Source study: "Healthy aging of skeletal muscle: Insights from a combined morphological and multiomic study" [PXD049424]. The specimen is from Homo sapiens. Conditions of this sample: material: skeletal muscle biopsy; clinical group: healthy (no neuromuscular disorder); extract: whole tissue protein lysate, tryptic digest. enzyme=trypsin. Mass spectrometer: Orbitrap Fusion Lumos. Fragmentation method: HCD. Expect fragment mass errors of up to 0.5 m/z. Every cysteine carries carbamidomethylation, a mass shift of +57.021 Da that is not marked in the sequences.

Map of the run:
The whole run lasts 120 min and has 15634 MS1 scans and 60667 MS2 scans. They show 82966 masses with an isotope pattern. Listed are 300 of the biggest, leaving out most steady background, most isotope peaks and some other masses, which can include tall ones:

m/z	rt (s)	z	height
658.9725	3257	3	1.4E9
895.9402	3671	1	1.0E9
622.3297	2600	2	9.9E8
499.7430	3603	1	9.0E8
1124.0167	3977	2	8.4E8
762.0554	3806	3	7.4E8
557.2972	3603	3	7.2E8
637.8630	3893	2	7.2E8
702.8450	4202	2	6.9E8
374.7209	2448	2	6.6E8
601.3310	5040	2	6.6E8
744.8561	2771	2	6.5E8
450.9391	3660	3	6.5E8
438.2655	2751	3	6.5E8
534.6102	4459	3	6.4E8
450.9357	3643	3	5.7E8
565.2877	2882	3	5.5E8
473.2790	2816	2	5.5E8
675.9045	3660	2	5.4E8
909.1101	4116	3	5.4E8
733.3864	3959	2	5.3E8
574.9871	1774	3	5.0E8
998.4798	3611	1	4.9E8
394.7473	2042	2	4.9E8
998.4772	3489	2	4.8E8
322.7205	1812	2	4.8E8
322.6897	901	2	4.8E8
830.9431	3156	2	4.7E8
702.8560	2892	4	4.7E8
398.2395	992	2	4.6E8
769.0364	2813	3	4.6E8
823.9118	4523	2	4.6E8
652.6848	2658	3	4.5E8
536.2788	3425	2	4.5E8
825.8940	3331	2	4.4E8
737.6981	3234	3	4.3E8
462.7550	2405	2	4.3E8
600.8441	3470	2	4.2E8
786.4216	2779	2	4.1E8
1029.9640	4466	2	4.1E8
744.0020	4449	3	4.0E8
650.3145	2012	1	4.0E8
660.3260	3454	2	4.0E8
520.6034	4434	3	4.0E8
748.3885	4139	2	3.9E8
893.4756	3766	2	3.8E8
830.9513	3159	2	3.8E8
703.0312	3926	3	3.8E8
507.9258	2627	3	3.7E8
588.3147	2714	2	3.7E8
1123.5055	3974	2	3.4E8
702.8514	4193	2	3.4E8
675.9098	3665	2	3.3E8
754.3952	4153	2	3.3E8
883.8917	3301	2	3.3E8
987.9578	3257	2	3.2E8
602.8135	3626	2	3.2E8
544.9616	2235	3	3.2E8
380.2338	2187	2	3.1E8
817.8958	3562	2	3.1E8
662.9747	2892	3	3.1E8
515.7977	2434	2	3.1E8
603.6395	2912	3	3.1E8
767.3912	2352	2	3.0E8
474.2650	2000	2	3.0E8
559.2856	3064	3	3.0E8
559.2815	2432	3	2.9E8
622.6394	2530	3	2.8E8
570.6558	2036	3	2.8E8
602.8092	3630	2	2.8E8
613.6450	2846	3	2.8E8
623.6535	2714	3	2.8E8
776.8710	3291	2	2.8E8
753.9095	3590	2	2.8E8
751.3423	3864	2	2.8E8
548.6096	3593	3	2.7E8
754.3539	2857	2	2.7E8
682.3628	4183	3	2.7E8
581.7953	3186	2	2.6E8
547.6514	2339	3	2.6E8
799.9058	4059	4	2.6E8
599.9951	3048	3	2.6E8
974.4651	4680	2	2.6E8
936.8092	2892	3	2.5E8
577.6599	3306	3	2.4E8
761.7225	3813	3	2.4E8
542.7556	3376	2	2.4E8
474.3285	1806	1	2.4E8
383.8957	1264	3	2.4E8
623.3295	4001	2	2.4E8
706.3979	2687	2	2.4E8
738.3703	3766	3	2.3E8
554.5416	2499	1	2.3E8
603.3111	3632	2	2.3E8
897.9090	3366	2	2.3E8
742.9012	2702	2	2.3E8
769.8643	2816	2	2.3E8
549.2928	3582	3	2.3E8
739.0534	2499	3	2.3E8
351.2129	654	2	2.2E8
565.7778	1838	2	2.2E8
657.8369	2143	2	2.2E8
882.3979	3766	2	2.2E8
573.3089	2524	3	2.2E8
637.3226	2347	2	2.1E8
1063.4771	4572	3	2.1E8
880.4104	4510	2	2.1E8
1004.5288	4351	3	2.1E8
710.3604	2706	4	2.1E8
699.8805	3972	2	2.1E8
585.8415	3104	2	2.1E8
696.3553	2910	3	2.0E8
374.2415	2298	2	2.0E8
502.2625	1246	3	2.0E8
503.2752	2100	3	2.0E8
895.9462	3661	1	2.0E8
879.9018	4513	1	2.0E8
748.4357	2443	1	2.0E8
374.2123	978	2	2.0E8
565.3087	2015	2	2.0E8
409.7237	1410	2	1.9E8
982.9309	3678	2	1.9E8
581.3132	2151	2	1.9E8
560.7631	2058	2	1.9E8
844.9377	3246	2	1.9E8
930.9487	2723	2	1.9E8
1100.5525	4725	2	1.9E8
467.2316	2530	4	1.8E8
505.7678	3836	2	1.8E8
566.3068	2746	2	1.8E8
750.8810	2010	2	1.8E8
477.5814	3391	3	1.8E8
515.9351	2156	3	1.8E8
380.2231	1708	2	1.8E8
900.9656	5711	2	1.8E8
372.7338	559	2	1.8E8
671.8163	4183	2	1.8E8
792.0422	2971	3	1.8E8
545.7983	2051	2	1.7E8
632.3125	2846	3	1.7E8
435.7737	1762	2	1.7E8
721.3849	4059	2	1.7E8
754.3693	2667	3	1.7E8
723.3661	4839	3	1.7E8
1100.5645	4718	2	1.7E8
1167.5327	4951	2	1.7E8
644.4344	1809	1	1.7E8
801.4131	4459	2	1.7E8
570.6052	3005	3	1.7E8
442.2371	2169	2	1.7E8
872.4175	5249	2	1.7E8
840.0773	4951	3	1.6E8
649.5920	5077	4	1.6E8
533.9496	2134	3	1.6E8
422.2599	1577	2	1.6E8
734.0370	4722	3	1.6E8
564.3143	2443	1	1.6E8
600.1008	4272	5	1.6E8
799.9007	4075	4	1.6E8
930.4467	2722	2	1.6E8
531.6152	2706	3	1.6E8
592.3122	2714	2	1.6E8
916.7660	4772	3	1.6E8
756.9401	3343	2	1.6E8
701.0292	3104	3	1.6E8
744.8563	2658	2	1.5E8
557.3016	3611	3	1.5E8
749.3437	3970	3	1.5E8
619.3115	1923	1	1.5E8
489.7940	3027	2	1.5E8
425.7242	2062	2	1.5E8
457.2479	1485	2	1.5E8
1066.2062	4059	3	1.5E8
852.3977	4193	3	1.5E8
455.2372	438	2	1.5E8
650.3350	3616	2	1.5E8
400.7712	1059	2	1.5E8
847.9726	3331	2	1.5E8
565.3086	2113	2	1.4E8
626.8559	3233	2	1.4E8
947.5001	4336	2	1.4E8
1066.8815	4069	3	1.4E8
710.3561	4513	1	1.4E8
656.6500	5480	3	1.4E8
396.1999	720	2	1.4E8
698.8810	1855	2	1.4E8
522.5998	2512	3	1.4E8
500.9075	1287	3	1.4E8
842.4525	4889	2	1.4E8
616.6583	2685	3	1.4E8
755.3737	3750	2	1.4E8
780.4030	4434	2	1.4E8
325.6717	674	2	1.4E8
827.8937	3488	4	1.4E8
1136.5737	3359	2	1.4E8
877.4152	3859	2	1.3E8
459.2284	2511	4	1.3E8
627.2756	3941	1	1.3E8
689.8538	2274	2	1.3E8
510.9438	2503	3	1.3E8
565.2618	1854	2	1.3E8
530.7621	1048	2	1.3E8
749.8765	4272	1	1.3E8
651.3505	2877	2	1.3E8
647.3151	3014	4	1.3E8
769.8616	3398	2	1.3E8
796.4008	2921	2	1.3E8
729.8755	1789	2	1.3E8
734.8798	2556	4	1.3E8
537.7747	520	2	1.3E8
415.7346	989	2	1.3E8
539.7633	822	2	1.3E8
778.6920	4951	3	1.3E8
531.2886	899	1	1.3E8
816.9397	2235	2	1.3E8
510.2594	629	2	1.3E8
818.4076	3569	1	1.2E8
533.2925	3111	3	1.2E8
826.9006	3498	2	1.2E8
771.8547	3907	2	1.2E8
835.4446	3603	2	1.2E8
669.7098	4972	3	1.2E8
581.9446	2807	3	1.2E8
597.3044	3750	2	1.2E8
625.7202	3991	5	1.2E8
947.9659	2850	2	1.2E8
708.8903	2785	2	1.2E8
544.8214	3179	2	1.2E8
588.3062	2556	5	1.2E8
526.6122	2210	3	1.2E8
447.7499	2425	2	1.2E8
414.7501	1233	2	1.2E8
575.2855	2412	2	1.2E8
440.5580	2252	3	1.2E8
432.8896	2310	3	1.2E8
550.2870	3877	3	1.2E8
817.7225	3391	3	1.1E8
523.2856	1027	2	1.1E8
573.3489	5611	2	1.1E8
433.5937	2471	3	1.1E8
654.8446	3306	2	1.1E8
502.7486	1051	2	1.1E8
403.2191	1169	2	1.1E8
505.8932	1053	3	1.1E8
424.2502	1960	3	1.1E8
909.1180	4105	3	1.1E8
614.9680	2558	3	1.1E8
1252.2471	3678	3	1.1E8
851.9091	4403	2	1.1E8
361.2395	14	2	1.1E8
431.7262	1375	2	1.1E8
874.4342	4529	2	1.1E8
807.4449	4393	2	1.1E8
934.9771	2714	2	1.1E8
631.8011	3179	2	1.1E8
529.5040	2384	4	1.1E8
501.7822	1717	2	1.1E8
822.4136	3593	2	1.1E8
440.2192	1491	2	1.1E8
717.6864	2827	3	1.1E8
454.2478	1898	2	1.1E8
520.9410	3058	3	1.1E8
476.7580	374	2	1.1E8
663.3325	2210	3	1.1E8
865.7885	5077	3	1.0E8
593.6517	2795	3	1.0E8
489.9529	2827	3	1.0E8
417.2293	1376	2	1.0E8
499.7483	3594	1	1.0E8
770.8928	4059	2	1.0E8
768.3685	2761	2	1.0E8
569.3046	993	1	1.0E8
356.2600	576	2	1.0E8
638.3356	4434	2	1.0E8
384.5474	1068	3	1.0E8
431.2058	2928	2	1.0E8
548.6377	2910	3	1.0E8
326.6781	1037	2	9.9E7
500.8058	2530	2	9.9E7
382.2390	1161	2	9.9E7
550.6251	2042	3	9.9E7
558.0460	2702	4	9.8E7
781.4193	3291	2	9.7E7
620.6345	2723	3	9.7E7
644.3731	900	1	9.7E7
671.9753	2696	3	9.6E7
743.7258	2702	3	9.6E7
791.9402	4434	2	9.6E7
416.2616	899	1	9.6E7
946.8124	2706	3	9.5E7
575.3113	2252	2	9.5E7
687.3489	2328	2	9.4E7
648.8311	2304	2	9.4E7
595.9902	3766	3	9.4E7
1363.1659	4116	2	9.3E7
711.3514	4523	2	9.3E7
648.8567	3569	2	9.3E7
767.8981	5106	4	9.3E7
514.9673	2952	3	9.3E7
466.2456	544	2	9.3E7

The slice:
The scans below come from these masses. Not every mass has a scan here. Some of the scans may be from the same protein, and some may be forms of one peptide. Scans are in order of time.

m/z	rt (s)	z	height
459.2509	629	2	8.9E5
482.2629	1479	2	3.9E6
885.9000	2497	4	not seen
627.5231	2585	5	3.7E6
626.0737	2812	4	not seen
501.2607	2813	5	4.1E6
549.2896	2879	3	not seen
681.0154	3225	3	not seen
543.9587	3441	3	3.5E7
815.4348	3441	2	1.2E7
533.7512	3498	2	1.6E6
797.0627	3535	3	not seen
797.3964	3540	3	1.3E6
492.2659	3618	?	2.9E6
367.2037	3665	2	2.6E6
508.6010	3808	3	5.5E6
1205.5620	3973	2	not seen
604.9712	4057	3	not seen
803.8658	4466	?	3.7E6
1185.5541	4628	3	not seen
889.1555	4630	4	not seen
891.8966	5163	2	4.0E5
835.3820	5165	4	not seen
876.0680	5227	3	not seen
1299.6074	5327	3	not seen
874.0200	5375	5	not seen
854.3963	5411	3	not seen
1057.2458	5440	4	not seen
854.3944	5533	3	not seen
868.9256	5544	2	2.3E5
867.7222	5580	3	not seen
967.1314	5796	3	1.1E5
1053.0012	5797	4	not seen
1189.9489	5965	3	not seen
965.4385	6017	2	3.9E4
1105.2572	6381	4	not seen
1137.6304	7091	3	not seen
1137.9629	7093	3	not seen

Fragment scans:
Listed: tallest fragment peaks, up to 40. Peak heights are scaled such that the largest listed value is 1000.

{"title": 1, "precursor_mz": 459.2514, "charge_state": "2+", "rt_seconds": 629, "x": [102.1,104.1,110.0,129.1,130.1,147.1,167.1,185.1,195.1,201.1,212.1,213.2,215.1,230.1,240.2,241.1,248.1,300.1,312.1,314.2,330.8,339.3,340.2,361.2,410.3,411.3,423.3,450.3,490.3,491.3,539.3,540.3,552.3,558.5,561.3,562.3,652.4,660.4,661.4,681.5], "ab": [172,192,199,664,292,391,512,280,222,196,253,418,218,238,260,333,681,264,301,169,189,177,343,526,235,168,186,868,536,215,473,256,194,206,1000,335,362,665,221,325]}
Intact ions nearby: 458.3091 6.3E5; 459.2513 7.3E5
Annotated peaks:
* 129.1 = y1-H2O
* 147.1 = y1
* 230.1 = a2
* 240.2 = b2-H2O
* 241.1 = b2-NH3
* 248.1 = y2
* 330.8 = y6^2
* 340.2 = b3-NH3
* 361.2 = y3
* 410.3 = b4-H2O
* 450.3 = precursor-H2O^2
* 490.3 = y4
* 491.3 = y4+i
* 561.3 = y5
* 562.3 = y5+i
* 652.4 = b6-H2O
* 660.4 = y6
* 661.4 = y6+i
Assignment: QEVAEITK [99%]
Protein: Telethonin (TCAP, O15273)

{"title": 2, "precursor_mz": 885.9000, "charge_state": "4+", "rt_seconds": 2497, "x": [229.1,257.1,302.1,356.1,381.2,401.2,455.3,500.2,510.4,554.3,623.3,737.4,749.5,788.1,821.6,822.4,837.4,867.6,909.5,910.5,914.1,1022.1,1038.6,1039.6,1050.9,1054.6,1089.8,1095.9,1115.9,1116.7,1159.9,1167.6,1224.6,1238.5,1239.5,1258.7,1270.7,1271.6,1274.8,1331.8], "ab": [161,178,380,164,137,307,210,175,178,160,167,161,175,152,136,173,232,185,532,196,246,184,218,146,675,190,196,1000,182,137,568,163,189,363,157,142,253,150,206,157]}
Annotated peaks:
* 229.1 = a3
* 257.1 = b3
* 455.3 = y8^2
* 554.3 = y5
* 749.5 = y13^2 or b8-NH3
* 909.5 = y8
* 910.5 = y8+i
* 914.1 = y16^2
* 1022.1 = y18^2
* 1038.6 = y9
* 1039.6 = y9+i
* 1050.9 = y19^2
* 1095.9 = y30^3
* 1115.9 = y20^2
* 1159.9 = y21^2
* 1167.6 = y10
* 1238.5 = y11
* 1239.5 = y11+i
* 1274.8 = y23^2
* 1331.8 = y24^2
Assignment: GAQPGPEELNTESMGSETLDMKAEEPEEGHQGR [90%]
Protein: Isoform 2 of Sarcalumenin (SRL, Q86TD4-1)

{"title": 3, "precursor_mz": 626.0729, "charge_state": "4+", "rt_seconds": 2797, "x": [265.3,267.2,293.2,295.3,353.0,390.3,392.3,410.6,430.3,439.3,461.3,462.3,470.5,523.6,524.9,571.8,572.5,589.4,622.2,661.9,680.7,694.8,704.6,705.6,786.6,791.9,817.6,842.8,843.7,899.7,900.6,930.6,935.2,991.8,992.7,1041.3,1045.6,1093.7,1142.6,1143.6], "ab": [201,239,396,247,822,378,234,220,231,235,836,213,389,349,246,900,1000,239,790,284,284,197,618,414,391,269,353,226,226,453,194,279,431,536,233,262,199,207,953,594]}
Annotated peaks:
* 295.3 = y5^2
* 353.0 = b6^2 or y6^2
* 390.3 = y3
* 410.6 = y7^2
* 461.3 = y4
* 462.3 = y4+i
* 470.5 = y12^3
* 523.6 = y9^2
* 524.9 = y13^3
* 571.8 = y10^2
* 589.4 = y5
* 680.7 = b11^2
* 694.8 = y18^3
* 786.6 = y13^2
* 791.9 = y20^3
* 817.6 = b7
* 899.7 = y15^2 or b15^2
* 930.6 = b8
* 935.2 = y16^2
* 991.8 = y17^2
* 1041.3 = y18^2
* 1045.6 = y9
* 1093.7 = b9
* 1142.6 = y10
* 1143.6 = y10+i
Assignment: KYEVLALLYHEPPEDDKASQR [99%]
Protein: Calsequestrin-1 (CASQ1, P31415)

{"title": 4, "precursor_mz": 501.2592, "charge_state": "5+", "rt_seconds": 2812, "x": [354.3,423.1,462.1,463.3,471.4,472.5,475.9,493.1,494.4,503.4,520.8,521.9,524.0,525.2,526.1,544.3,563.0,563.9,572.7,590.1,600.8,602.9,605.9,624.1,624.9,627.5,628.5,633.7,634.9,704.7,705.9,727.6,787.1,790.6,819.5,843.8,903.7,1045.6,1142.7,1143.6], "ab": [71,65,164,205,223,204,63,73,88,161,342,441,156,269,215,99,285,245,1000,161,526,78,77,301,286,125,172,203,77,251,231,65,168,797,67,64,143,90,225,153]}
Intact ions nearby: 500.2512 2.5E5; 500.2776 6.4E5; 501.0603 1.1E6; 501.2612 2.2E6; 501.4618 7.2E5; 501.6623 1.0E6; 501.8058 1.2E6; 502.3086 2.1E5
Annotated peaks:
* 462.1 = y4
* 503.4 = b4-NH3
* 524.0 = y9^2
* 525.2 = y13^3
* 572.7 = y10^2
* 624.1 = y16^3
* 787.1 = y13^2
* 843.8 = y14^2
Assignment: KYEVLALLYHEPPEDDKASQ(deam)R [30%]; KYEVLALLYHEPPEDDKASQR at M+1 [10%]
Protein: Calsequestrin-1 (CASQ1, P31415), if the peptide is right

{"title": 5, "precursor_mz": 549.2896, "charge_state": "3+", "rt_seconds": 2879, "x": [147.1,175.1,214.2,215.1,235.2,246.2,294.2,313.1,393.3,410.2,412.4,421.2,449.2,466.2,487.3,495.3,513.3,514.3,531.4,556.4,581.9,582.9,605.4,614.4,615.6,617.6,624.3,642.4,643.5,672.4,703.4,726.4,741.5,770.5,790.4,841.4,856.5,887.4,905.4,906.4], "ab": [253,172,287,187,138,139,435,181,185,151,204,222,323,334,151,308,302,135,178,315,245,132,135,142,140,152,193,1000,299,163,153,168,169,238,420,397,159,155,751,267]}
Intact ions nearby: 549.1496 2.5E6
Annotated peaks:
* 147.1 = y1
* 214.2 = a2
* 294.2 = y2
* 393.3 = y3
* 412.4 = b4
* 495.3 = b5-H2O
* 513.3 = b5
* 514.3 = b5+i
* 556.4 = y4
* 614.4 = a6
* 624.3 = b6-H2O
* 642.4 = b6
* 643.5 = b6+i
* 703.4 = y5
* 741.5 = b7
* 790.4 = y6
* 856.5 = b8
* 887.4 = y7-H2O
* 905.4 = y7
* 906.4 = y7+i
Assignment: KLGLTEVDSM(ox)YVFK [99%]
Protein: Calsequestrin-1 (CASQ1, P31415)

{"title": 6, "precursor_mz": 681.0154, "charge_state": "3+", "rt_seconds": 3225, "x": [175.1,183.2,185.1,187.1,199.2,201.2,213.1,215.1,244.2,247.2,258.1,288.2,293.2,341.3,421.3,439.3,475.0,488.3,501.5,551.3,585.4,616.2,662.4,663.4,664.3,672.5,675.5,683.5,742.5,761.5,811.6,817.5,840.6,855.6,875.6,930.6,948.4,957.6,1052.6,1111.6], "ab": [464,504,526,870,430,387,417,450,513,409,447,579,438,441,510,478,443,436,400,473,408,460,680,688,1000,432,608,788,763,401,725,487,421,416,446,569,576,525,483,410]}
Against scan 3, this peptide measures about 460.24 Da lighter. Shared peaks include that scan's b7 and b8. Shifted by that mass, divided by the ion's charge: that scan's y9 to 585.4 (y5 here), y17^2 to 761.5 (y13^2 here).
Annotated peaks:
* 244.2 = y2
* 421.3 = b3
* 475.0 = y8^2
* 488.3 = y4
* 585.4 = y5
* 616.2 = b10^2
* 761.5 = y13^2
* 817.5 = b7
* 875.6 = y15^2
* 930.6 = b8
* 948.4 = y8
* 1111.6 = y9
Assignment: KYEVLALLYHEPPEDD(-h2o)K [85%]
Protein: Calsequestrin-1 (CASQ1, P31415)

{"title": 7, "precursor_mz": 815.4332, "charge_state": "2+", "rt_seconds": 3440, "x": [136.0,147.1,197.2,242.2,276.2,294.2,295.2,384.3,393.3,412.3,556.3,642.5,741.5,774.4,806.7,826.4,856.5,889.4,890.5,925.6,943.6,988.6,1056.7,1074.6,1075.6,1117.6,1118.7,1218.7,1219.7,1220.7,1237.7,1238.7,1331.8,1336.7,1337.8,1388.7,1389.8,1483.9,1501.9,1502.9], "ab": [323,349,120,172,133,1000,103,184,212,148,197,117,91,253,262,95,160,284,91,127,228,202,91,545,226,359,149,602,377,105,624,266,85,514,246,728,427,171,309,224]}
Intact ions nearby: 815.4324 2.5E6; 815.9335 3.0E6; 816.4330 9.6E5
Against scan 5, the neutral mass is about 16.00 Da lighter. The peaks in common include that scan's b4, b6, b7, b8, y1, y2, y3 and y4. Moved by the same mass: that scan's y6 to 774.4, y7 to 889.4.
Annotated peaks:
* 136.0 = imm. Y
* 147.1 = y1
* 242.2 = b2
* 276.2 = y2-H2O
* 294.2 = y2
* 384.3 = a4
* 393.3 = y3
* 412.3 = b4
* 556.3 = y4
* 642.5 = b6
* 741.5 = b7
* 774.4 = y6
* 806.7 = precursor-H2O^2
* 856.5 = b8
* 889.4 = y7
* 890.5 = y7+i
* 925.6 = b9-H2O
* 943.6 = b9
* 988.6 = y8
* 1056.7 = b10-H2O
* 1074.6 = b10
* 1075.6 = b10+i
* 1117.6 = y9
* 1118.7 = y9+i
* 1218.7 = y10
* 1219.7 = y10+i
* 1237.7 = b11
* 1238.7 = b11+i
* 1331.8 = y11
* 1336.7 = b12
* 1337.8 = b12+i
* 1388.7 = y12
* 1389.8 = y12+i
* 1483.9 = b13
* 1501.9 = y13
* 1502.9 = y13+i
Assignment: KLGLTEVDSMYVFK [99%]
Protein: Calsequestrin-1 (CASQ1, P31415)

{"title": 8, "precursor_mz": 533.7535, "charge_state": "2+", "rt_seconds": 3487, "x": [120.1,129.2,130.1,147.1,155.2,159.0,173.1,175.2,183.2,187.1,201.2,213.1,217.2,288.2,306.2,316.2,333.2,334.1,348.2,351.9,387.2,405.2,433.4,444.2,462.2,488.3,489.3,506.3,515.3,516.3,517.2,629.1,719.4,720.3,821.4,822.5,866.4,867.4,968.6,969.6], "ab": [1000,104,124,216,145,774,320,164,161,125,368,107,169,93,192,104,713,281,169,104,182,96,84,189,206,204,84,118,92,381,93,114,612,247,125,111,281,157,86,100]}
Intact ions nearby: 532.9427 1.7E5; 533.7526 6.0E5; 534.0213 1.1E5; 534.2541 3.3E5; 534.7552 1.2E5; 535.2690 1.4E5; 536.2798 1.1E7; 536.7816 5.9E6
Annotated peaks:
* 120.1 = imm. F
* 129.2 = y1-H2O
* 130.1 = y1-NH3
* 147.1 = y1
* 159.0 = imm. W
* 173.1 = a2
* 183.2 = b2-H2O
* 201.2 = b2
* 316.2 = y2-NH3
* 333.2 = y2
* 348.2 = b3
* 444.2 = y3-H2O
* 462.2 = y3
* 506.3 = a4
* 515.3 = y4-H2O
* 516.3 = b4-H2O or y4-NH3
* 719.4 = y5
* 720.3 = y5+i
* 866.4 = y6
* 867.4 = y6+i
Assignment: EAFWAEWK [90%]
Protein: Telethonin (TCAP, O15273)

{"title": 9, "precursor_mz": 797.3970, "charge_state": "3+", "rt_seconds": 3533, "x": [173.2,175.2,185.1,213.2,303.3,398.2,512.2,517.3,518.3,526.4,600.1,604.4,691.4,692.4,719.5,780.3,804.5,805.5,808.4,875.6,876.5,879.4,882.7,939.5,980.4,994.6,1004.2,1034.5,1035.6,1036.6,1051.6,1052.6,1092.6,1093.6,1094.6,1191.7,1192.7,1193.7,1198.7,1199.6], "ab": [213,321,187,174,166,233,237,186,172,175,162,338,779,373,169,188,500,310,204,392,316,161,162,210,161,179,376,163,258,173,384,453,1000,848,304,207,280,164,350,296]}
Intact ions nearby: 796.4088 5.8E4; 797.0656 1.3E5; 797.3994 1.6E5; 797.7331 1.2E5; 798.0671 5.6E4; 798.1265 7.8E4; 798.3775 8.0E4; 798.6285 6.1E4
Annotated peaks:
* 175.2 = y1
* 303.3 = y2
* 398.2 = b7^2 or b3
* 512.2 = b4
* 517.3 = y4
* 526.4 = b10^2
* 600.1 = b11^2
* 604.4 = y5
* 691.4 = y6
* 692.4 = y6+i
* 804.5 = y7
* 805.5 = y7+i
* 875.6 = y8
* 939.5 = y18^2
* 994.6 = b9
* 1034.5 = b10-NH3
* 1035.6 = y9
* 1036.6 = y9+i
* 1051.6 = b10
* 1092.6 = y10
* 1093.6 = y10+i
* 1191.7 = y11
* 1198.7 = b11
* 1199.6 = b11+i
Assignment: FLHNPDAAQGFVGCALSSTIQR at M+1 [90%]
Protein: Methanethiol oxidase (SELENBP1, Q13228)

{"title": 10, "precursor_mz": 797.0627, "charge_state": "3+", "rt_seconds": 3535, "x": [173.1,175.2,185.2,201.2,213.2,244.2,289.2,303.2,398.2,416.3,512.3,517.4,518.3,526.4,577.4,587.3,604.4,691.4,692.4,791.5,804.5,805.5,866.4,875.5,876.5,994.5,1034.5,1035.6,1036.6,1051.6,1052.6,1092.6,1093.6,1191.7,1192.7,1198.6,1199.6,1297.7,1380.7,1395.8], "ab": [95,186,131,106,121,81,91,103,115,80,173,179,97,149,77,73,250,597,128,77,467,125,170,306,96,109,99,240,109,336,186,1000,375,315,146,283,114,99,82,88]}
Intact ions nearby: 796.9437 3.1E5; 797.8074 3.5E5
Annotated peaks:
* 175.2 = y1
* 244.2 = b2-NH3
* 303.2 = y2
* 398.2 = b3
* 416.3 = y3
* 512.3 = b4
* 517.4 = y4
* 526.4 = b10^2
* 604.4 = y5
* 691.4 = y6
* 692.4 = y6+i
* 804.5 = y7
* 805.5 = y7+i
* 866.4 = b8
* 875.5 = y8
* 876.5 = y8+i
* 994.5 = b9
* 1034.5 = b10-NH3
* 1035.6 = y9
* 1036.6 = y9+i
* 1051.6 = b10
* 1052.6 = b10+i
* 1092.6 = y10
* 1093.6 = y10+i
* 1191.7 = y11
* 1192.7 = y11+i
* 1198.6 = b11
* 1199.6 = b11+i
* 1297.7 = b12
* 1395.8 = y13
Assignment: FLHNPDAAQGFVGCALSSTIQR [99%]
Protein: Methanethiol oxidase (SELENBP1, Q13228)

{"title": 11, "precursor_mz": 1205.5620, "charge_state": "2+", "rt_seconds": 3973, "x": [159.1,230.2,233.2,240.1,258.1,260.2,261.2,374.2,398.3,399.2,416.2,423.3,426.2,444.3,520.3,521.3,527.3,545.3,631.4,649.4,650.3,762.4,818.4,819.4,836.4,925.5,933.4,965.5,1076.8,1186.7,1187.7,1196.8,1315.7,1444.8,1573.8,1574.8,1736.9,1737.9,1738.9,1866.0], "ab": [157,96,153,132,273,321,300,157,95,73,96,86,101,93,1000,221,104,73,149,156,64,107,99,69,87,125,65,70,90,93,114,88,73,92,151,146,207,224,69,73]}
Annotated peaks:
* 159.1 = imm. W
* 230.2 = a2
* 240.1 = b2-H2O
* 258.1 = b2
* 260.2 = y2
* 416.2 = a3
* 423.3 = y3
* 426.2 = b3-H2O
* 444.3 = b3
* 520.3 = y4
* 521.3 = y4+i
* 527.3 = b4-H2O
* 545.3 = b4
* 631.4 = y5-H2O
* 649.4 = y5
* 650.3 = y5+i
* 762.4 = y6
* 818.4 = b6-H2O
* 836.4 = b6
* 925.5 = y7
* 933.4 = y14^2
* 965.5 = b7
* 1076.8 = y16^2
* 1186.7 = y9
* 1315.7 = y10
* 1444.8 = y11
* 1573.8 = y12
* 1574.8 = y12+i
* 1736.9 = y13
* 1737.9 = y13+i
Assignment: EQWTKYEEENFYLEPYLK at M+1 [40%]; EQWTKYEEEN(deam)FYLEPYLK [30%]
Protein: Cytochrome b-c1 complex subunit 7 (UQCRB, P14927), if the peptide is right

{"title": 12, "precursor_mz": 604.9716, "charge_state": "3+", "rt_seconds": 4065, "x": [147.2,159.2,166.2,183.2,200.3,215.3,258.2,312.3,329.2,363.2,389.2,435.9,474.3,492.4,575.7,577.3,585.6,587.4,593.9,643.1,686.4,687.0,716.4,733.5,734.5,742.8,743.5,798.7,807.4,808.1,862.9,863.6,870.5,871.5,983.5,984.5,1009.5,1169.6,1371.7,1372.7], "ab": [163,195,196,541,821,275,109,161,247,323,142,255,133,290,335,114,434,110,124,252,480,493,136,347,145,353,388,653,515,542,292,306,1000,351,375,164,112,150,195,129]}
Annotated peaks:
* 147.2 = y1
* 183.2 = b2-H2O
* 258.2 = y2-NH3
* 312.3 = b3-NH3
* 329.2 = b3
* 587.4 = b5
* 716.4 = b6
* 742.8 = y12^2
* 807.4 = y13^2
* 863.6 = b7
Assignment: AEQEEEFISNTLFKK [75%]

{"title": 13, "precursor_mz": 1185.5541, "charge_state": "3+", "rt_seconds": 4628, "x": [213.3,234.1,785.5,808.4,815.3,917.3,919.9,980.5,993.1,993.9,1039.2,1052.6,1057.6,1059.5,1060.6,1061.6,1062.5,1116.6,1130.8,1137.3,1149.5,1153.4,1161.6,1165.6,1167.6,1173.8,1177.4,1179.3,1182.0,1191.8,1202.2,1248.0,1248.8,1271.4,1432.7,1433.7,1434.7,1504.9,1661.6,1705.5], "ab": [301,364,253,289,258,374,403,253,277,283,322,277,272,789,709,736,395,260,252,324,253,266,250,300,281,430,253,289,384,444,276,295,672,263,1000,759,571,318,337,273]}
Annotated peaks:
* 234.1 = y2
* 785.5 = y13^2
* 815.3 = y7
* 993.1 = b17^2
* 1052.6 = b18-H2O^2
* 1059.5 = y9
* 1061.6 = b18^2
* 1116.6 = y19^2
* 1165.6 = a10
* 1179.3 = precursor-H2O^3
* 1191.8 = b20^2
* 1248.0 = b21^2
* 1432.7 = y12
* 1433.7 = y12+i
Assignment: SKDSEHYKAFEDAAEEFHPYIPFFATFDSK at M+1 [60%]
Protein: Calsequestrin-1 (CASQ1, P31415), if the peptide is right

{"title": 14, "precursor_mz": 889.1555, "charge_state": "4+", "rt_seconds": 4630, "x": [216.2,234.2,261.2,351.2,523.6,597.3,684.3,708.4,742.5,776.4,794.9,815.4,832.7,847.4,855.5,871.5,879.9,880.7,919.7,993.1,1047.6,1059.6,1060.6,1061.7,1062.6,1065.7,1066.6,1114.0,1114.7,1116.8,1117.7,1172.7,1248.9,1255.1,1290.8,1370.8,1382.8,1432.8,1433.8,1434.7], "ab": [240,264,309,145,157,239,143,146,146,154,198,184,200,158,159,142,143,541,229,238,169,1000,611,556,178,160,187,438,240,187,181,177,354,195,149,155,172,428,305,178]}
Annotated peaks:
* 216.2 = b2
* 234.2 = y2
* 597.3 = y5
* 684.3 = b6
* 794.9 = b20^3
* 815.4 = y7
* 832.7 = b21^3
* 847.4 = b7
* 919.7 = b16^2
* 993.1 = b17^2
* 1059.6 = y9
* 1060.6 = y9+i
* 1114.0 = y28^3
* 1116.8 = y19^2
* 1172.7 = y10
* 1255.1 = y21^2
* 1432.8 = y12
* 1433.8 = y12+i
Assignment: SKDSEHYKAFEDAAEEFHPYIPFFATFDSK [90%]
Protein: Calsequestrin-1 (CASQ1, P31415)

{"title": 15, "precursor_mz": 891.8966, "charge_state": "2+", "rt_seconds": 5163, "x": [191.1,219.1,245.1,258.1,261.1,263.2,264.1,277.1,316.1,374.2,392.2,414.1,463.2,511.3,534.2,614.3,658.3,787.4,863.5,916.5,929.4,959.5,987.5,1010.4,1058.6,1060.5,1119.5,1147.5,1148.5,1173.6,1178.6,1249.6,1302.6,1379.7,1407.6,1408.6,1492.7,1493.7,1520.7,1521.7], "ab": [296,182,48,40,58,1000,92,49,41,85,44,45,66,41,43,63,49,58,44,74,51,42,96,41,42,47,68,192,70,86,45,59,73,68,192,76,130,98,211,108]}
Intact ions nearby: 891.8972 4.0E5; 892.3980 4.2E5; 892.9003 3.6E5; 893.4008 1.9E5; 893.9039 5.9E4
Annotated peaks:
* 191.1 = a2
* 219.1 = b2
* 245.1 = y2-H2O
* 263.2 = y2
* 463.2 = b4
* 534.2 = b5
* 863.5 = b8
* 1010.4 = b9
* 1119.5 = a10
* 1147.5 = b10
* 1148.5 = b10+i
* 1178.6 = y9
* 1249.6 = y10
* 1302.6 = y11-H2O
* 1379.7 = a12
* 1407.6 = b12
* 1408.6 = b12+i
* 1492.7 = a13
* 1520.7 = b13
* 1521.7 = b13+i
Assignment: AFEDAAEEFHPYIPF [90%]
Protein: Calsequestrin-1 (CASQ1, P31415)

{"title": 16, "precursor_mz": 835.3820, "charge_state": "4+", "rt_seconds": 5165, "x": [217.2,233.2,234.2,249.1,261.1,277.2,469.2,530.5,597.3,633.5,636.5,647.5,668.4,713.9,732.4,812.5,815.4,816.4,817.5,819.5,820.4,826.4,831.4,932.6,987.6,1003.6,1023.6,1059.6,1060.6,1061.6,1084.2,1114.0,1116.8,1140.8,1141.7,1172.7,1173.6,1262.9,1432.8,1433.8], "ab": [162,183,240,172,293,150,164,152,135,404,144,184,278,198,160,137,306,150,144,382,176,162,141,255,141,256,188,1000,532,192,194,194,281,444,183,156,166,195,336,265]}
Against scan 14, the neutral mass is about 215.09 Da lighter. Recurring here: that scan's y2, y5, y7, y9, y10, y12 and y19^2. Moved by the same mass: scan 14's b6 to 469.2 (b4 here).
Annotated peaks:
* 217.2 = y2-NH3
* 234.2 = y2
* 469.2 = b4
* 530.5 = y9^2
* 597.3 = y5
* 636.5 = b16^3
* 647.5 = b11^2
* 668.4 = y6
* 732.4 = a6
* 815.4 = y7
* 816.4 = y7+i
* 831.4 = b7
* 1003.6 = y25^3
* 1023.6 = y17^2
* 1059.6 = y9
* 1060.6 = y9+i
* 1084.2 = b18^2
* 1116.8 = y19^2
* 1140.8 = b19^2
* 1172.7 = y10
* 1262.9 = b21^2
* 1432.8 = y12
* 1433.8 = y12+i
Assignment: DSEHYKAFEDAAEEFHPYIPFFATFDSK [99%]
Protein: Calsequestrin-1 (CASQ1, P31415)

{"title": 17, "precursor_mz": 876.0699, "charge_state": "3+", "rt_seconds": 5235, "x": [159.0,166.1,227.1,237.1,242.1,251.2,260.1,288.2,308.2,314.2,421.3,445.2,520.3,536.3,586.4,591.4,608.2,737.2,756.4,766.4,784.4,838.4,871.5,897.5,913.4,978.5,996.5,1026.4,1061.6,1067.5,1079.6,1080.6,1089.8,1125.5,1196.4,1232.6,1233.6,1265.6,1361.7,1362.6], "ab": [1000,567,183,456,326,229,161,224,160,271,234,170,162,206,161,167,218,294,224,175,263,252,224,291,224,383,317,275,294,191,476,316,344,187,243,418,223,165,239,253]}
Annotated peaks:
* 159.0 = imm. W
* 166.1 = y1
* 237.1 = y2
* 242.1 = b2
* 586.4 = y5
* 756.4 = y7
* 838.4 = y21^3
* 871.5 = y8
* 978.5 = b8
* 1061.6 = b9-H2O
* 1079.6 = b9
* 1080.6 = b9+i
* 1089.8 = b18^2
* 1232.6 = y11
* 1233.6 = y11+i
* 1265.6 = b10
* 1361.7 = y12
* 1362.6 = y12+i
Assignment: LKPESMYETWEDDMDGIHIVAF [99%]
Protein: Calsequestrin-1 (CASQ1, P31415)

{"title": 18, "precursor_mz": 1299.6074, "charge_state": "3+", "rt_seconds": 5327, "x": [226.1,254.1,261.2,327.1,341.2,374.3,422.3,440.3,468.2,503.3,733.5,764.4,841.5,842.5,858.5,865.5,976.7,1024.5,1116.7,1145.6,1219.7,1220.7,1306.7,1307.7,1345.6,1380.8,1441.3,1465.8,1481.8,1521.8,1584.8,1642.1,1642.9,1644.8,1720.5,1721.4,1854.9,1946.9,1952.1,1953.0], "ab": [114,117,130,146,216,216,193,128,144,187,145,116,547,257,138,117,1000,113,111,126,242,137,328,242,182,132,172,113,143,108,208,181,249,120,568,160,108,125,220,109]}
Annotated peaks:
* 254.1 = b3-H2O
* 261.2 = y2
* 341.2 = b4-H2O
* 374.3 = y3
* 440.3 = b5-H2O
* 503.3 = y4
* 842.5 = y7
* 1145.6 = y10-H2O
* 1220.7 = y11
* 1307.7 = y12
* 1441.3 = y24^2
* 1521.8 = y14
* 1584.8 = y27^2
* 1642.1 = y28^2
* 1720.5 = y30^2
Assignment: GTISVGVDATDLFDRYDEEYEDVSGSSFPQ(deam)IEINK [50%]; GTISVGVDATDLFDRYDEEYEDVSGSSFPQIEINK at M+1 [10%]
Protein: DnaJ homolog subfamily C member 11 (DNAJC11, Q9NVH1), if the peptide is right

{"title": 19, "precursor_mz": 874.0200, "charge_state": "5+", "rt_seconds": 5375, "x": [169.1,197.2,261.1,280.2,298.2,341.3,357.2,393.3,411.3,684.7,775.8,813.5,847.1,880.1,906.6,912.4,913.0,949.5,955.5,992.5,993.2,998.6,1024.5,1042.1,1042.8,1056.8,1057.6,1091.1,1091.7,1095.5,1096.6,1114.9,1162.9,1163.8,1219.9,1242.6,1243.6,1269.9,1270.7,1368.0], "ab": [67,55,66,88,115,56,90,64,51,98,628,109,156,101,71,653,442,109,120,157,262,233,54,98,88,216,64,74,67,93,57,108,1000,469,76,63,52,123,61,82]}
Annotated peaks:
* 357.2 = b3
* 775.8 = y19^3
* 813.5 = y20^3
* 847.1 = y21^3
* 880.1 = y22^3
* 912.4 = y23^3
* 949.5 = y24-H2O^3 or y24-NH3^3
* 955.5 = y7-NH3 or y24^3
* 992.5 = y16^2 or y25-H2O^3
* 998.6 = y25^3
* 1024.5 = b8
* 1042.1 = y26^3
* 1056.8 = y17^2
* 1091.1 = y27^3
* 1095.5 = b9
* 1096.6 = b9+i
* 1114.9 = y28^3
* 1162.9 = y19^2
* 1242.6 = b10
* 1243.6 = b10+i
* 1269.9 = y21^2
* 1368.0 = y23^2
Assignment: LNEIDFYEAFMEEPVTIPDKPNSEEEIVNFVEEHRR at M+1 [30%]
Protein: Calsequestrin-1 (CASQ1, P31415), if the peptide is right

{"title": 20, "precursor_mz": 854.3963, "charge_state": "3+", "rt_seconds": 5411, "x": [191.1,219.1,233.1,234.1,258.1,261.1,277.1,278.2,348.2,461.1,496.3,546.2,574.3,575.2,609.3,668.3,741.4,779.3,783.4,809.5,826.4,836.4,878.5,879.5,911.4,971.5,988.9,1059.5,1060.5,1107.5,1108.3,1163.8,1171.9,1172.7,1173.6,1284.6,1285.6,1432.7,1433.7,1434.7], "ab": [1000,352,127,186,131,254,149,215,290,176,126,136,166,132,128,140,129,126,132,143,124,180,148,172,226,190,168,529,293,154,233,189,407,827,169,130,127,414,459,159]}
Annotated peaks:
* 191.1 = a2
* 219.1 = b2
* 234.1 = y2
* 348.2 = b3
* 496.3 = y4
* 668.3 = y6 or y11^2
* 1059.5 = y9
* 1060.5 = y9+i
* 1107.5 = y19^2 or b19^2
* 1171.9 = y20^2
* 1172.7 = y10
* 1173.6 = y10+i
* 1432.7 = y12
* 1433.7 = y12+i
Assignment: AFED(-h2o)AAEEFHPYIPFFATFDSK [20%]; AFEDAAE(-h2o)EFHPYIPFFATFDSK [5%]; AFEDAAEE(-h2o)FHPYIPFFATFDSK [5%]
Protein: Calsequestrin-1 (CASQ1, P31415), if the peptide is right

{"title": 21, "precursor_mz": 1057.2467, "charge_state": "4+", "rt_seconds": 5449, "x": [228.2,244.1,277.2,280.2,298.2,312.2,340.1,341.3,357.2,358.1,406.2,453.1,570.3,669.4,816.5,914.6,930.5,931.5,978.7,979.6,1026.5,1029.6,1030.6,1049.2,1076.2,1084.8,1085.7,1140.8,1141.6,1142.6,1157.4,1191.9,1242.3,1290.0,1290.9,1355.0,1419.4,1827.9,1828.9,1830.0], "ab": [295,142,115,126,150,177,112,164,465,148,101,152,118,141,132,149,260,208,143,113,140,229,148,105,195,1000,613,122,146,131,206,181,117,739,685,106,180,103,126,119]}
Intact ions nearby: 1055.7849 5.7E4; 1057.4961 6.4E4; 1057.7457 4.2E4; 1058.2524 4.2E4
Annotated peaks:
* 228.2 = b2
* 312.2 = y2
* 340.1 = b3-NH3
* 357.2 = b3
* 358.1 = b3+i
* 570.3 = y4
* 669.4 = y5
* 816.5 = y6
* 914.6 = y15^2
* 930.5 = y7
* 978.7 = y16^2
* 1029.6 = y8 or b17^2
* 1084.8 = y18^2
* 1191.9 = y20^2
* 1290.0 = y22^2
* 1827.9 = y15
Assignment: LNEIDFYEAFM(ox)EEPVTIPDKPNSEEEIVNFVEEHR at M+1 [40%]; LNEIDFYEAFM(ox)EEPVTIPDKPN(deam)SEEEIVNFVEEHR [30%]; LNEIDFYEAFM(ox)EEPVTIPDKPNSEEEIVN(deam)FVEEHR [10%]
Protein: Calsequestrin-1 (CASQ1, P31415), if the peptide is right

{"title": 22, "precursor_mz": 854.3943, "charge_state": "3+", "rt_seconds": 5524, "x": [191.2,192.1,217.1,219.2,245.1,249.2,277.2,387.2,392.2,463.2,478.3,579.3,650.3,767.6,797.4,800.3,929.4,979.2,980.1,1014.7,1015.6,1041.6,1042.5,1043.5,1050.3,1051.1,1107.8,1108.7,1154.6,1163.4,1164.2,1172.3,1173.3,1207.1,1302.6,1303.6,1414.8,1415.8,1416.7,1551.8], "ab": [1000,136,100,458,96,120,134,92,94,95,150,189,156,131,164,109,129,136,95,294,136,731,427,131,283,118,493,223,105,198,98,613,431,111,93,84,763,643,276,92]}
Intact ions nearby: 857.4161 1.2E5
Against scan 15, this peptide measures about 778.38 Da heavier. Shared peaks include that scan's b2 and b4. Moved by the same mass: that scan's y2 to 1041.6 (y9 here).
Annotated peaks:
* 191.2 = a2
* 217.1 = y2-NH3
* 219.2 = b2
* 463.2 = b4
* 478.3 = y4
* 579.3 = y5
* 650.3 = y6
* 767.6 = y13-H2O^2
* 797.4 = y7
* 800.3 = b14-H2O^2
* 979.2 = y16^2
* 1014.7 = y17^2
* 1041.6 = y9
* 1050.3 = y18^2
* 1107.8 = y19^2
* 1154.6 = y10
* 1172.3 = y20^2
* 1414.8 = y12
* 1415.8 = y12+i
* 1551.8 = y13
Assignment: AFEDAAEEFHPYIPFFATFD(-h2o)SK [65%]; AFEDAAEEFHPYIPFFATFDS(-h2o)K [20%]
Protein: Calsequestrin-1 (CASQ1, P31415)

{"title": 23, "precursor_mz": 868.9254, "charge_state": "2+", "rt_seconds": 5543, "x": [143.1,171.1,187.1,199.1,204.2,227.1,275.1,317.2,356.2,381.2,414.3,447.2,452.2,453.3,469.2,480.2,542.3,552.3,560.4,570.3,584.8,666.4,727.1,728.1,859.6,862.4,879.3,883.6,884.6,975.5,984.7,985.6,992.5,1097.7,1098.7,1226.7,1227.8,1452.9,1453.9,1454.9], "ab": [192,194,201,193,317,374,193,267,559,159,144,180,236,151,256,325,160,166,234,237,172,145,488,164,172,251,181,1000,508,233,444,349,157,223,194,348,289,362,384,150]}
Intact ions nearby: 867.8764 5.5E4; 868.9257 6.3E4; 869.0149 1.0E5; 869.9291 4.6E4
Annotated peaks: none made
Assignment: no peptide assigned

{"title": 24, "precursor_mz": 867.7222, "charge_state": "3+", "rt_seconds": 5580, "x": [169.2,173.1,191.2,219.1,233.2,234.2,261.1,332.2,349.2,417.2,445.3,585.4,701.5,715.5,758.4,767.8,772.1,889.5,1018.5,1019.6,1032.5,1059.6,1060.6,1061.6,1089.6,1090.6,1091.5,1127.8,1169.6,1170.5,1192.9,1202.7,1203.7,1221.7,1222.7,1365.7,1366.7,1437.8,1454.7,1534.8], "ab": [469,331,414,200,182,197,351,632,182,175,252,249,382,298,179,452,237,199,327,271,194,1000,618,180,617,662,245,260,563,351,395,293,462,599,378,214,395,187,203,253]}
Annotated peaks:
* 191.2 = a2
* 219.1 = b2
* 234.2 = y2
* 349.2 = y3
* 445.3 = b4-H2O
* 585.4 = b10^2
* 715.5 = b12^2
* 772.1 = b13^2
* 1032.5 = b9
* 1059.6 = y9
* 1060.6 = y9+i
* 1127.8 = y19^2
* 1169.6 = b10
* 1170.5 = b10+i
Assignment: AFEDAAEEFHPYIPFFATFDSK, carrying a sodium ion in place of a proton (+21.982 Da) at an undetermined site [40%]
Protein: Calsequestrin-1 (CASQ1, P31415), if the peptide is right

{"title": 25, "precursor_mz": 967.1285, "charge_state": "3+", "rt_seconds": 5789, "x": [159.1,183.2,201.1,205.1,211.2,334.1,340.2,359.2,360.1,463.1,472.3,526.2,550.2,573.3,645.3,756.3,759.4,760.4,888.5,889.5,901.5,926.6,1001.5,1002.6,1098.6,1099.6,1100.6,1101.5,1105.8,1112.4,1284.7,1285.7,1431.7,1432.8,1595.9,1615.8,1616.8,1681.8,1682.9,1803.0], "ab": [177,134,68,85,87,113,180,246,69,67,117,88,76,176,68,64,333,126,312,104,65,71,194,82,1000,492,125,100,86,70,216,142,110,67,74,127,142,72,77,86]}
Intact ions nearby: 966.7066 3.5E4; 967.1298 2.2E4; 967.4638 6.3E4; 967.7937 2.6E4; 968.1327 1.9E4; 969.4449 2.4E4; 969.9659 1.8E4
Annotated peaks:
* 159.1 = imm. W
* 205.1 = b2
* 334.1 = b3
* 359.2 = y3
* 360.1 = y3+i
* 463.1 = b4
* 472.3 = y4
* 550.2 = y9^2
* 573.3 = y5
* 759.4 = y6
* 760.4 = y6+i
* 888.5 = y7
* 889.5 = y7+i
* 1001.5 = y8
* 1002.6 = y8+i
* 1098.6 = y9
* 1099.6 = y9+i
* 1105.8 = y17^2
* 1284.7 = y10
* 1285.7 = y10+i
* 1431.7 = y11
* 1432.8 = y11+i
* 1615.8 = b13
* 1616.8 = b13+i
* 1681.8 = y13
* 1682.9 = y13+i
Assignment: FGEENIEVYHSYFWPLEWTIPSR [99%]
Protein: Thioredoxin reductase 1, cytoplasmic (TXNRD1, Q16881)

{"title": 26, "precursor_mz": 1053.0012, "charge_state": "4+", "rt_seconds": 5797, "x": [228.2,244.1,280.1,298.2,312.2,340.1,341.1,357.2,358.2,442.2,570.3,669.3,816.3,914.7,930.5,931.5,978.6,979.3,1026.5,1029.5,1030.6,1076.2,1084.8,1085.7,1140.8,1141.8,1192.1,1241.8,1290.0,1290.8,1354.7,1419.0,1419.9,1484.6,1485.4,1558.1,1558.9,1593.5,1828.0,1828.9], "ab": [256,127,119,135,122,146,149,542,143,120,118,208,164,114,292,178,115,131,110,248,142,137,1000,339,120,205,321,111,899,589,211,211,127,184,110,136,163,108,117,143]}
Annotated peaks:
* 228.2 = b2
* 312.2 = y2
* 340.1 = b3-NH3
* 357.2 = b3
* 358.2 = b3+i
* 442.2 = a4
* 570.3 = y4
* 669.3 = y5
* 816.3 = y6
* 914.7 = y15^2 or b15^2
* 930.5 = y7
* 931.5 = y7+i
* 978.6 = y16^2
* 1029.5 = y8
* 1030.6 = y8+i
* 1084.8 = y18^2
* 1140.8 = y19^2
* 1290.0 = y22^2
* 1419.0 = y24^2
* 1484.6 = b12-H2O or y25^2
* 1558.1 = y26^2
* 1593.5 = y27^2
* 1828.0 = y15
* 1828.9 = y15+i
Assignment: LNEIDFYEAFMEEPVTIPDKPNSEEEIVNFVEEHR [99%]
Protein: Calsequestrin-1 (CASQ1, P31415)

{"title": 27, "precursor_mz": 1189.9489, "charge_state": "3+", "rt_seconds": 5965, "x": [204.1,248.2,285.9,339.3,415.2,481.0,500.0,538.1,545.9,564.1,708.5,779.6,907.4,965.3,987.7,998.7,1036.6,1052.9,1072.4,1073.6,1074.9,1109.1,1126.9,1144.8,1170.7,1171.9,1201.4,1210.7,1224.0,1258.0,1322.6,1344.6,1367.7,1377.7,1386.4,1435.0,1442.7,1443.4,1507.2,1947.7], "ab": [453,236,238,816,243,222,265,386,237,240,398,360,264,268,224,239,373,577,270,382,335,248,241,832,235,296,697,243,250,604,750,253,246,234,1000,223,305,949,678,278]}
Annotated peaks:
* 248.2 = y2
* 415.2 = a4
* 538.1 = b5-H2O
* 907.4 = b8-H2O
* 1036.6 = b9-H2O or y28-H2O^3
* 1052.9 = y19^2
* 1073.6 = y9
* 1074.9 = y29^3
* 1109.1 = y20^2
* 1144.8 = y21^2
* 1170.7 = y10-H2O
* 1201.4 = y22^2
* 1258.0 = y23^2
* 1322.6 = y24^2
* 1377.7 = y25-NH3^2 or y25-H2O^2
* 1386.4 = y25^2
* 1442.7 = y26^2
* 1507.2 = y27^2
Assignment: EDTPIQLQELLALETALGGQCVDRQEVAEITK [90%]
Protein: Telethonin (TCAP, O15273)

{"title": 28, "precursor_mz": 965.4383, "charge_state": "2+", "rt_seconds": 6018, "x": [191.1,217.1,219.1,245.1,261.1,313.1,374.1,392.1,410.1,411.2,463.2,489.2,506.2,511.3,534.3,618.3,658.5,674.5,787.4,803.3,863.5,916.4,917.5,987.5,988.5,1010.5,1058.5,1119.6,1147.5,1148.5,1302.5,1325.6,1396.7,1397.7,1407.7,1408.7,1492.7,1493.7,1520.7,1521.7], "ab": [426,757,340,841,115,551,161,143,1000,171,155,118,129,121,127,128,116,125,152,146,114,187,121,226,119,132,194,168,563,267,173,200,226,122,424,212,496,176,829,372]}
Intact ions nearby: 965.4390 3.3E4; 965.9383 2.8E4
Relative to scan 15, the neutral mass is about 147.08 Da heavier. Recurring here: that scan's b2, b4, b5, b8, b9, b10, b12 and b13. Shifted by that mass: that scan's y2 to 410.1 (y3 here), y9 to 1325.6 (y10 here), y10 to 1396.7 (y11 here).
Annotated peaks:
* 191.1 = a2
* 219.1 = b2
* 313.1 = y2
* 392.1 = y3-H2O
* 410.1 = y3
* 411.2 = y3+i
* 463.2 = b4
* 506.2 = a5
* 534.3 = b5
* 863.5 = b8
* 1010.5 = b9
* 1119.6 = a10
* 1147.5 = b10
* 1148.5 = b10+i
* 1325.6 = y10
* 1396.7 = y11
* 1397.7 = y11+i
* 1407.7 = b12
* 1408.7 = b12+i
* 1520.7 = b13
* 1521.7 = b13+i
Assignment: AFEDAAEEFHPYIPFF [99%]
Protein: Calsequestrin-1 (CASQ1, P31415)

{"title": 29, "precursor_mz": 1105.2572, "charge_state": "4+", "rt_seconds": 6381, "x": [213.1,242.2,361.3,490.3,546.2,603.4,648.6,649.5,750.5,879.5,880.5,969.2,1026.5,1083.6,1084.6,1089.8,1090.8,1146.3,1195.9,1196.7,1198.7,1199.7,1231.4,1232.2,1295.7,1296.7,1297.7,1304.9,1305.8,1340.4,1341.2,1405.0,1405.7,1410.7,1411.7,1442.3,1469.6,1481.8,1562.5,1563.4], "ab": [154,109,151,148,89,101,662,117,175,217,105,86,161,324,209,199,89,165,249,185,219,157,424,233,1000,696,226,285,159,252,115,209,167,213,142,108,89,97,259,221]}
Annotated peaks:
* 242.2 = b2
* 361.3 = y3
* 490.3 = y4
* 603.4 = y5
* 648.6 = y11^2
* 750.5 = y6
* 879.5 = y7
* 880.5 = y7+i
* 1026.5 = y8
* 1083.6 = y9
* 1084.6 = y9+i
* 1089.8 = b18^2
* 1146.3 = b19^2
* 1195.9 = b20^2
* 1198.7 = y10
* 1199.7 = y10+i
* 1231.4 = b21^2
* 1295.7 = y11
* 1296.7 = y11+i
* 1340.4 = b23^2
* 1405.0 = b24^2
* 1410.7 = y12
* 1411.7 = y12+i
* 1469.6 = b25^2
* 1481.8 = y13
* 1562.5 = b27^2
Assignment: LKPESMYETWEDDMDGIHIVAFAEEADPDGFEFLETLK [99%]
Protein: Calsequestrin-1 (CASQ1, P31415)

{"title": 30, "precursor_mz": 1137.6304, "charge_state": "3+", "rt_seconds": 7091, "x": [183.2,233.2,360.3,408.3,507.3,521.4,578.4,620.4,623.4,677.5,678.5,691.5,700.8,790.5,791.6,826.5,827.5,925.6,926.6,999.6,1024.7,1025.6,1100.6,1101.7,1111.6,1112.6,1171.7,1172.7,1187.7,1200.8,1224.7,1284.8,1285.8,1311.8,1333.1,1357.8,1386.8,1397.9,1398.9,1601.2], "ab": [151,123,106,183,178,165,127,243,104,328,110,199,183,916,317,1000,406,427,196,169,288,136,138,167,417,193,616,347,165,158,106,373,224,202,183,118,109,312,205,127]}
Annotated peaks:
* 183.2 = a2
* 521.4 = b5
* 620.4 = b6
* 691.5 = b7
* 790.5 = b8
* 791.6 = b8+i
* 826.5 = y7
* 827.5 = y7+i
* 925.6 = y8
* 926.6 = y8+i
* 1024.7 = y9
* 1025.6 = y9+i
* 1101.7 = b11
* 1111.6 = b22-H2O^2
* 1171.7 = y10
* 1172.7 = y10+i
* 1200.8 = b12
* 1284.8 = y11
* 1285.8 = y11+i
* 1333.1 = b26-H2O^2
* 1397.9 = y12
* 1398.9 = y12+i
* 1601.2 = y30^2
Assignment: LPPNVVAVPDVVQAAEDADILIFVVPHQFIGK [90%]
Protein: Glycerol-3-phosphate dehydrogenase [NAD(+)], cytoplasmic (GPD1, P21695)

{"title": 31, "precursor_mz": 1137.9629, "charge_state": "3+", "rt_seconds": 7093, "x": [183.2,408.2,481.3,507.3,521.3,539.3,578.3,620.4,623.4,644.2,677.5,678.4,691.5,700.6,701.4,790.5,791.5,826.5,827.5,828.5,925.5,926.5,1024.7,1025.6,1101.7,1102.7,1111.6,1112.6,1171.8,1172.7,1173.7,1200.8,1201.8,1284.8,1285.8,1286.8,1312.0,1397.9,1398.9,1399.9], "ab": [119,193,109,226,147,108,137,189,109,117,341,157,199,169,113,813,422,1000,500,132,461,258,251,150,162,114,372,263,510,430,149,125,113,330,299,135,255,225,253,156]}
Annotated peaks:
* 183.2 = a2
* 521.3 = b5
* 620.4 = b6
* 691.5 = b7
* 700.6 = b14^2
* 790.5 = b8
* 791.5 = b8+i
* 826.5 = y7
* 827.5 = y7+i
* 925.5 = y8
* 926.5 = y8+i
* 1024.7 = y9
* 1025.6 = y9+i
* 1101.7 = b11
* 1102.7 = b11+i
* 1111.6 = b22-H2O^2
* 1171.8 = y10
* 1172.7 = y10+i
* 1200.8 = b12
* 1201.8 = b12+i
* 1284.8 = y11
* 1285.8 = y11+i
* 1397.9 = y12
Assignment: LPPNVVAVPDVVQAAEDADILIFVVPHQFIGK at M+1 [80%]
Protein: Glycerol-3-phosphate dehydrogenase [NAD(+)], cytoplasmic (GPD1, P21695), if the peptide is right

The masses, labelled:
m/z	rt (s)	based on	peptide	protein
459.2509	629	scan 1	QEVAEITK	TCAP
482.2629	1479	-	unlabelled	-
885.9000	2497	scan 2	GAQPGPEELNTESMGSETLDMKAEEPEEGHQGR	SRL
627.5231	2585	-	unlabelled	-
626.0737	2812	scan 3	KYEVLALLYHEPPEDDKASQR	CASQ1
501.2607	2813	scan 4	KYEVLALLYHEPPEDDKASQ(deam)R (only a guess)	CASQ1, if the peptide is right
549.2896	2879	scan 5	KLGLTEVDSM(ox)YVFK	CASQ1
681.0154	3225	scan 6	KYEVLALLYHEPPEDD(-h2o)K	CASQ1
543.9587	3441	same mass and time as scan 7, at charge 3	KLGLTEVDSMYVFK	CASQ1
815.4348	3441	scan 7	KLGLTEVDSMYVFK	CASQ1
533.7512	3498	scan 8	EAFWAEWK	TCAP
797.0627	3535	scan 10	FLHNPDAAQGFVGCALSSTIQR	SELENBP1
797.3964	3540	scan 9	FLHNPDAAQGFVGCALSSTIQR at M+1	SELENBP1
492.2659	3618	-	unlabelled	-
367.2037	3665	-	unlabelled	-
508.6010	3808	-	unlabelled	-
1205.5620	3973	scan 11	EQWTKYEEENFYLEPYLK at M+1 (only a guess)	UQCRB, if the peptide is right
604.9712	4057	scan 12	AEQEEEFISNTLFKK (uncertain)	-
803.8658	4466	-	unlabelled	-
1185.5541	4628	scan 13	SKDSEHYKAFEDAAEEFHPYIPFFATFDSK at M+1 (uncertain)	CASQ1, if the peptide is right
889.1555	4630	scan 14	SKDSEHYKAFEDAAEEFHPYIPFFATFDSK	CASQ1
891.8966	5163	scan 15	AFEDAAEEFHPYIPF	CASQ1
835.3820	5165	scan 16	DSEHYKAFEDAAEEFHPYIPFFATFDSK	CASQ1
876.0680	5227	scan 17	LKPESMYETWEDDMDGIHIVAF	CASQ1
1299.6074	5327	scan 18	GTISVGVDATDLFDRYDEEYEDVSGSSFPQ(deam)IEINK (only a guess)	DNAJC11, if the peptide is right
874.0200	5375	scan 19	LNEIDFYEAFMEEPVTIPDKPNSEEEIVNFVEEHRR at M+1 (only a guess)	CASQ1, if the peptide is right
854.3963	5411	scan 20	AFED(-h2o)AAEEFHPYIPFFATFDSK (only a guess)	CASQ1, if the peptide is right
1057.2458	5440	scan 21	LNEIDFYEAFM(ox)EEPVTIPDKPNSEEEIVNFVEEHR at M+1 (only a guess)	CASQ1, if the peptide is right
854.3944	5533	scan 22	AFEDAAEEFHPYIPFFATFD(-h2o)SK (site uncertain)	CASQ1
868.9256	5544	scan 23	unlabelled	-
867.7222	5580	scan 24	AFEDAAEEFHPYIPFFATFDSK and a sodium ion in place of a proton (+21.982 Da), position not fixed by the fragments (only a guess)	CASQ1, if the peptide is right
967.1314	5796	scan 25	FGEENIEVYHSYFWPLEWTIPSR	TXNRD1
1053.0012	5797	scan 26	LNEIDFYEAFMEEPVTIPDKPNSEEEIVNFVEEHR	CASQ1
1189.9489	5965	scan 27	EDTPIQLQELLALETALGGQCVDRQEVAEITK	TCAP
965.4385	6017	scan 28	AFEDAAEEFHPYIPFF	CASQ1
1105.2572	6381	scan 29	LKPESMYETWEDDMDGIHIVAFAEEADPDGFEFLETLK	CASQ1
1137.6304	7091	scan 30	LPPNVVAVPDVVQAAEDADILIFVVPHQFIGK	GPD1
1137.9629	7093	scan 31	LPPNVVAVPDVVQAAEDADILIFVVPHQFIGK at M+1 (uncertain)	GPD1, if the peptide is right

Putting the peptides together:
- Scans 1, 8 and 27: 3 peptides of Telethonin (TCAP, O15273). These scans cover residues 19-26 and 107-138 of its 167 residues.
- Scans 3, 5, 6, 7, 14, 15, 16, 17, 22, 26, 28 and 29: 11 peptides of Calsequestrin-1 (CASQ1, P31415). These scans cover residues 63-83, 120-133, 188-217, 226-260 and 267-304 of its 396 residues. Scans 4, 13, 19, 20, 21 and 24 may belong here too.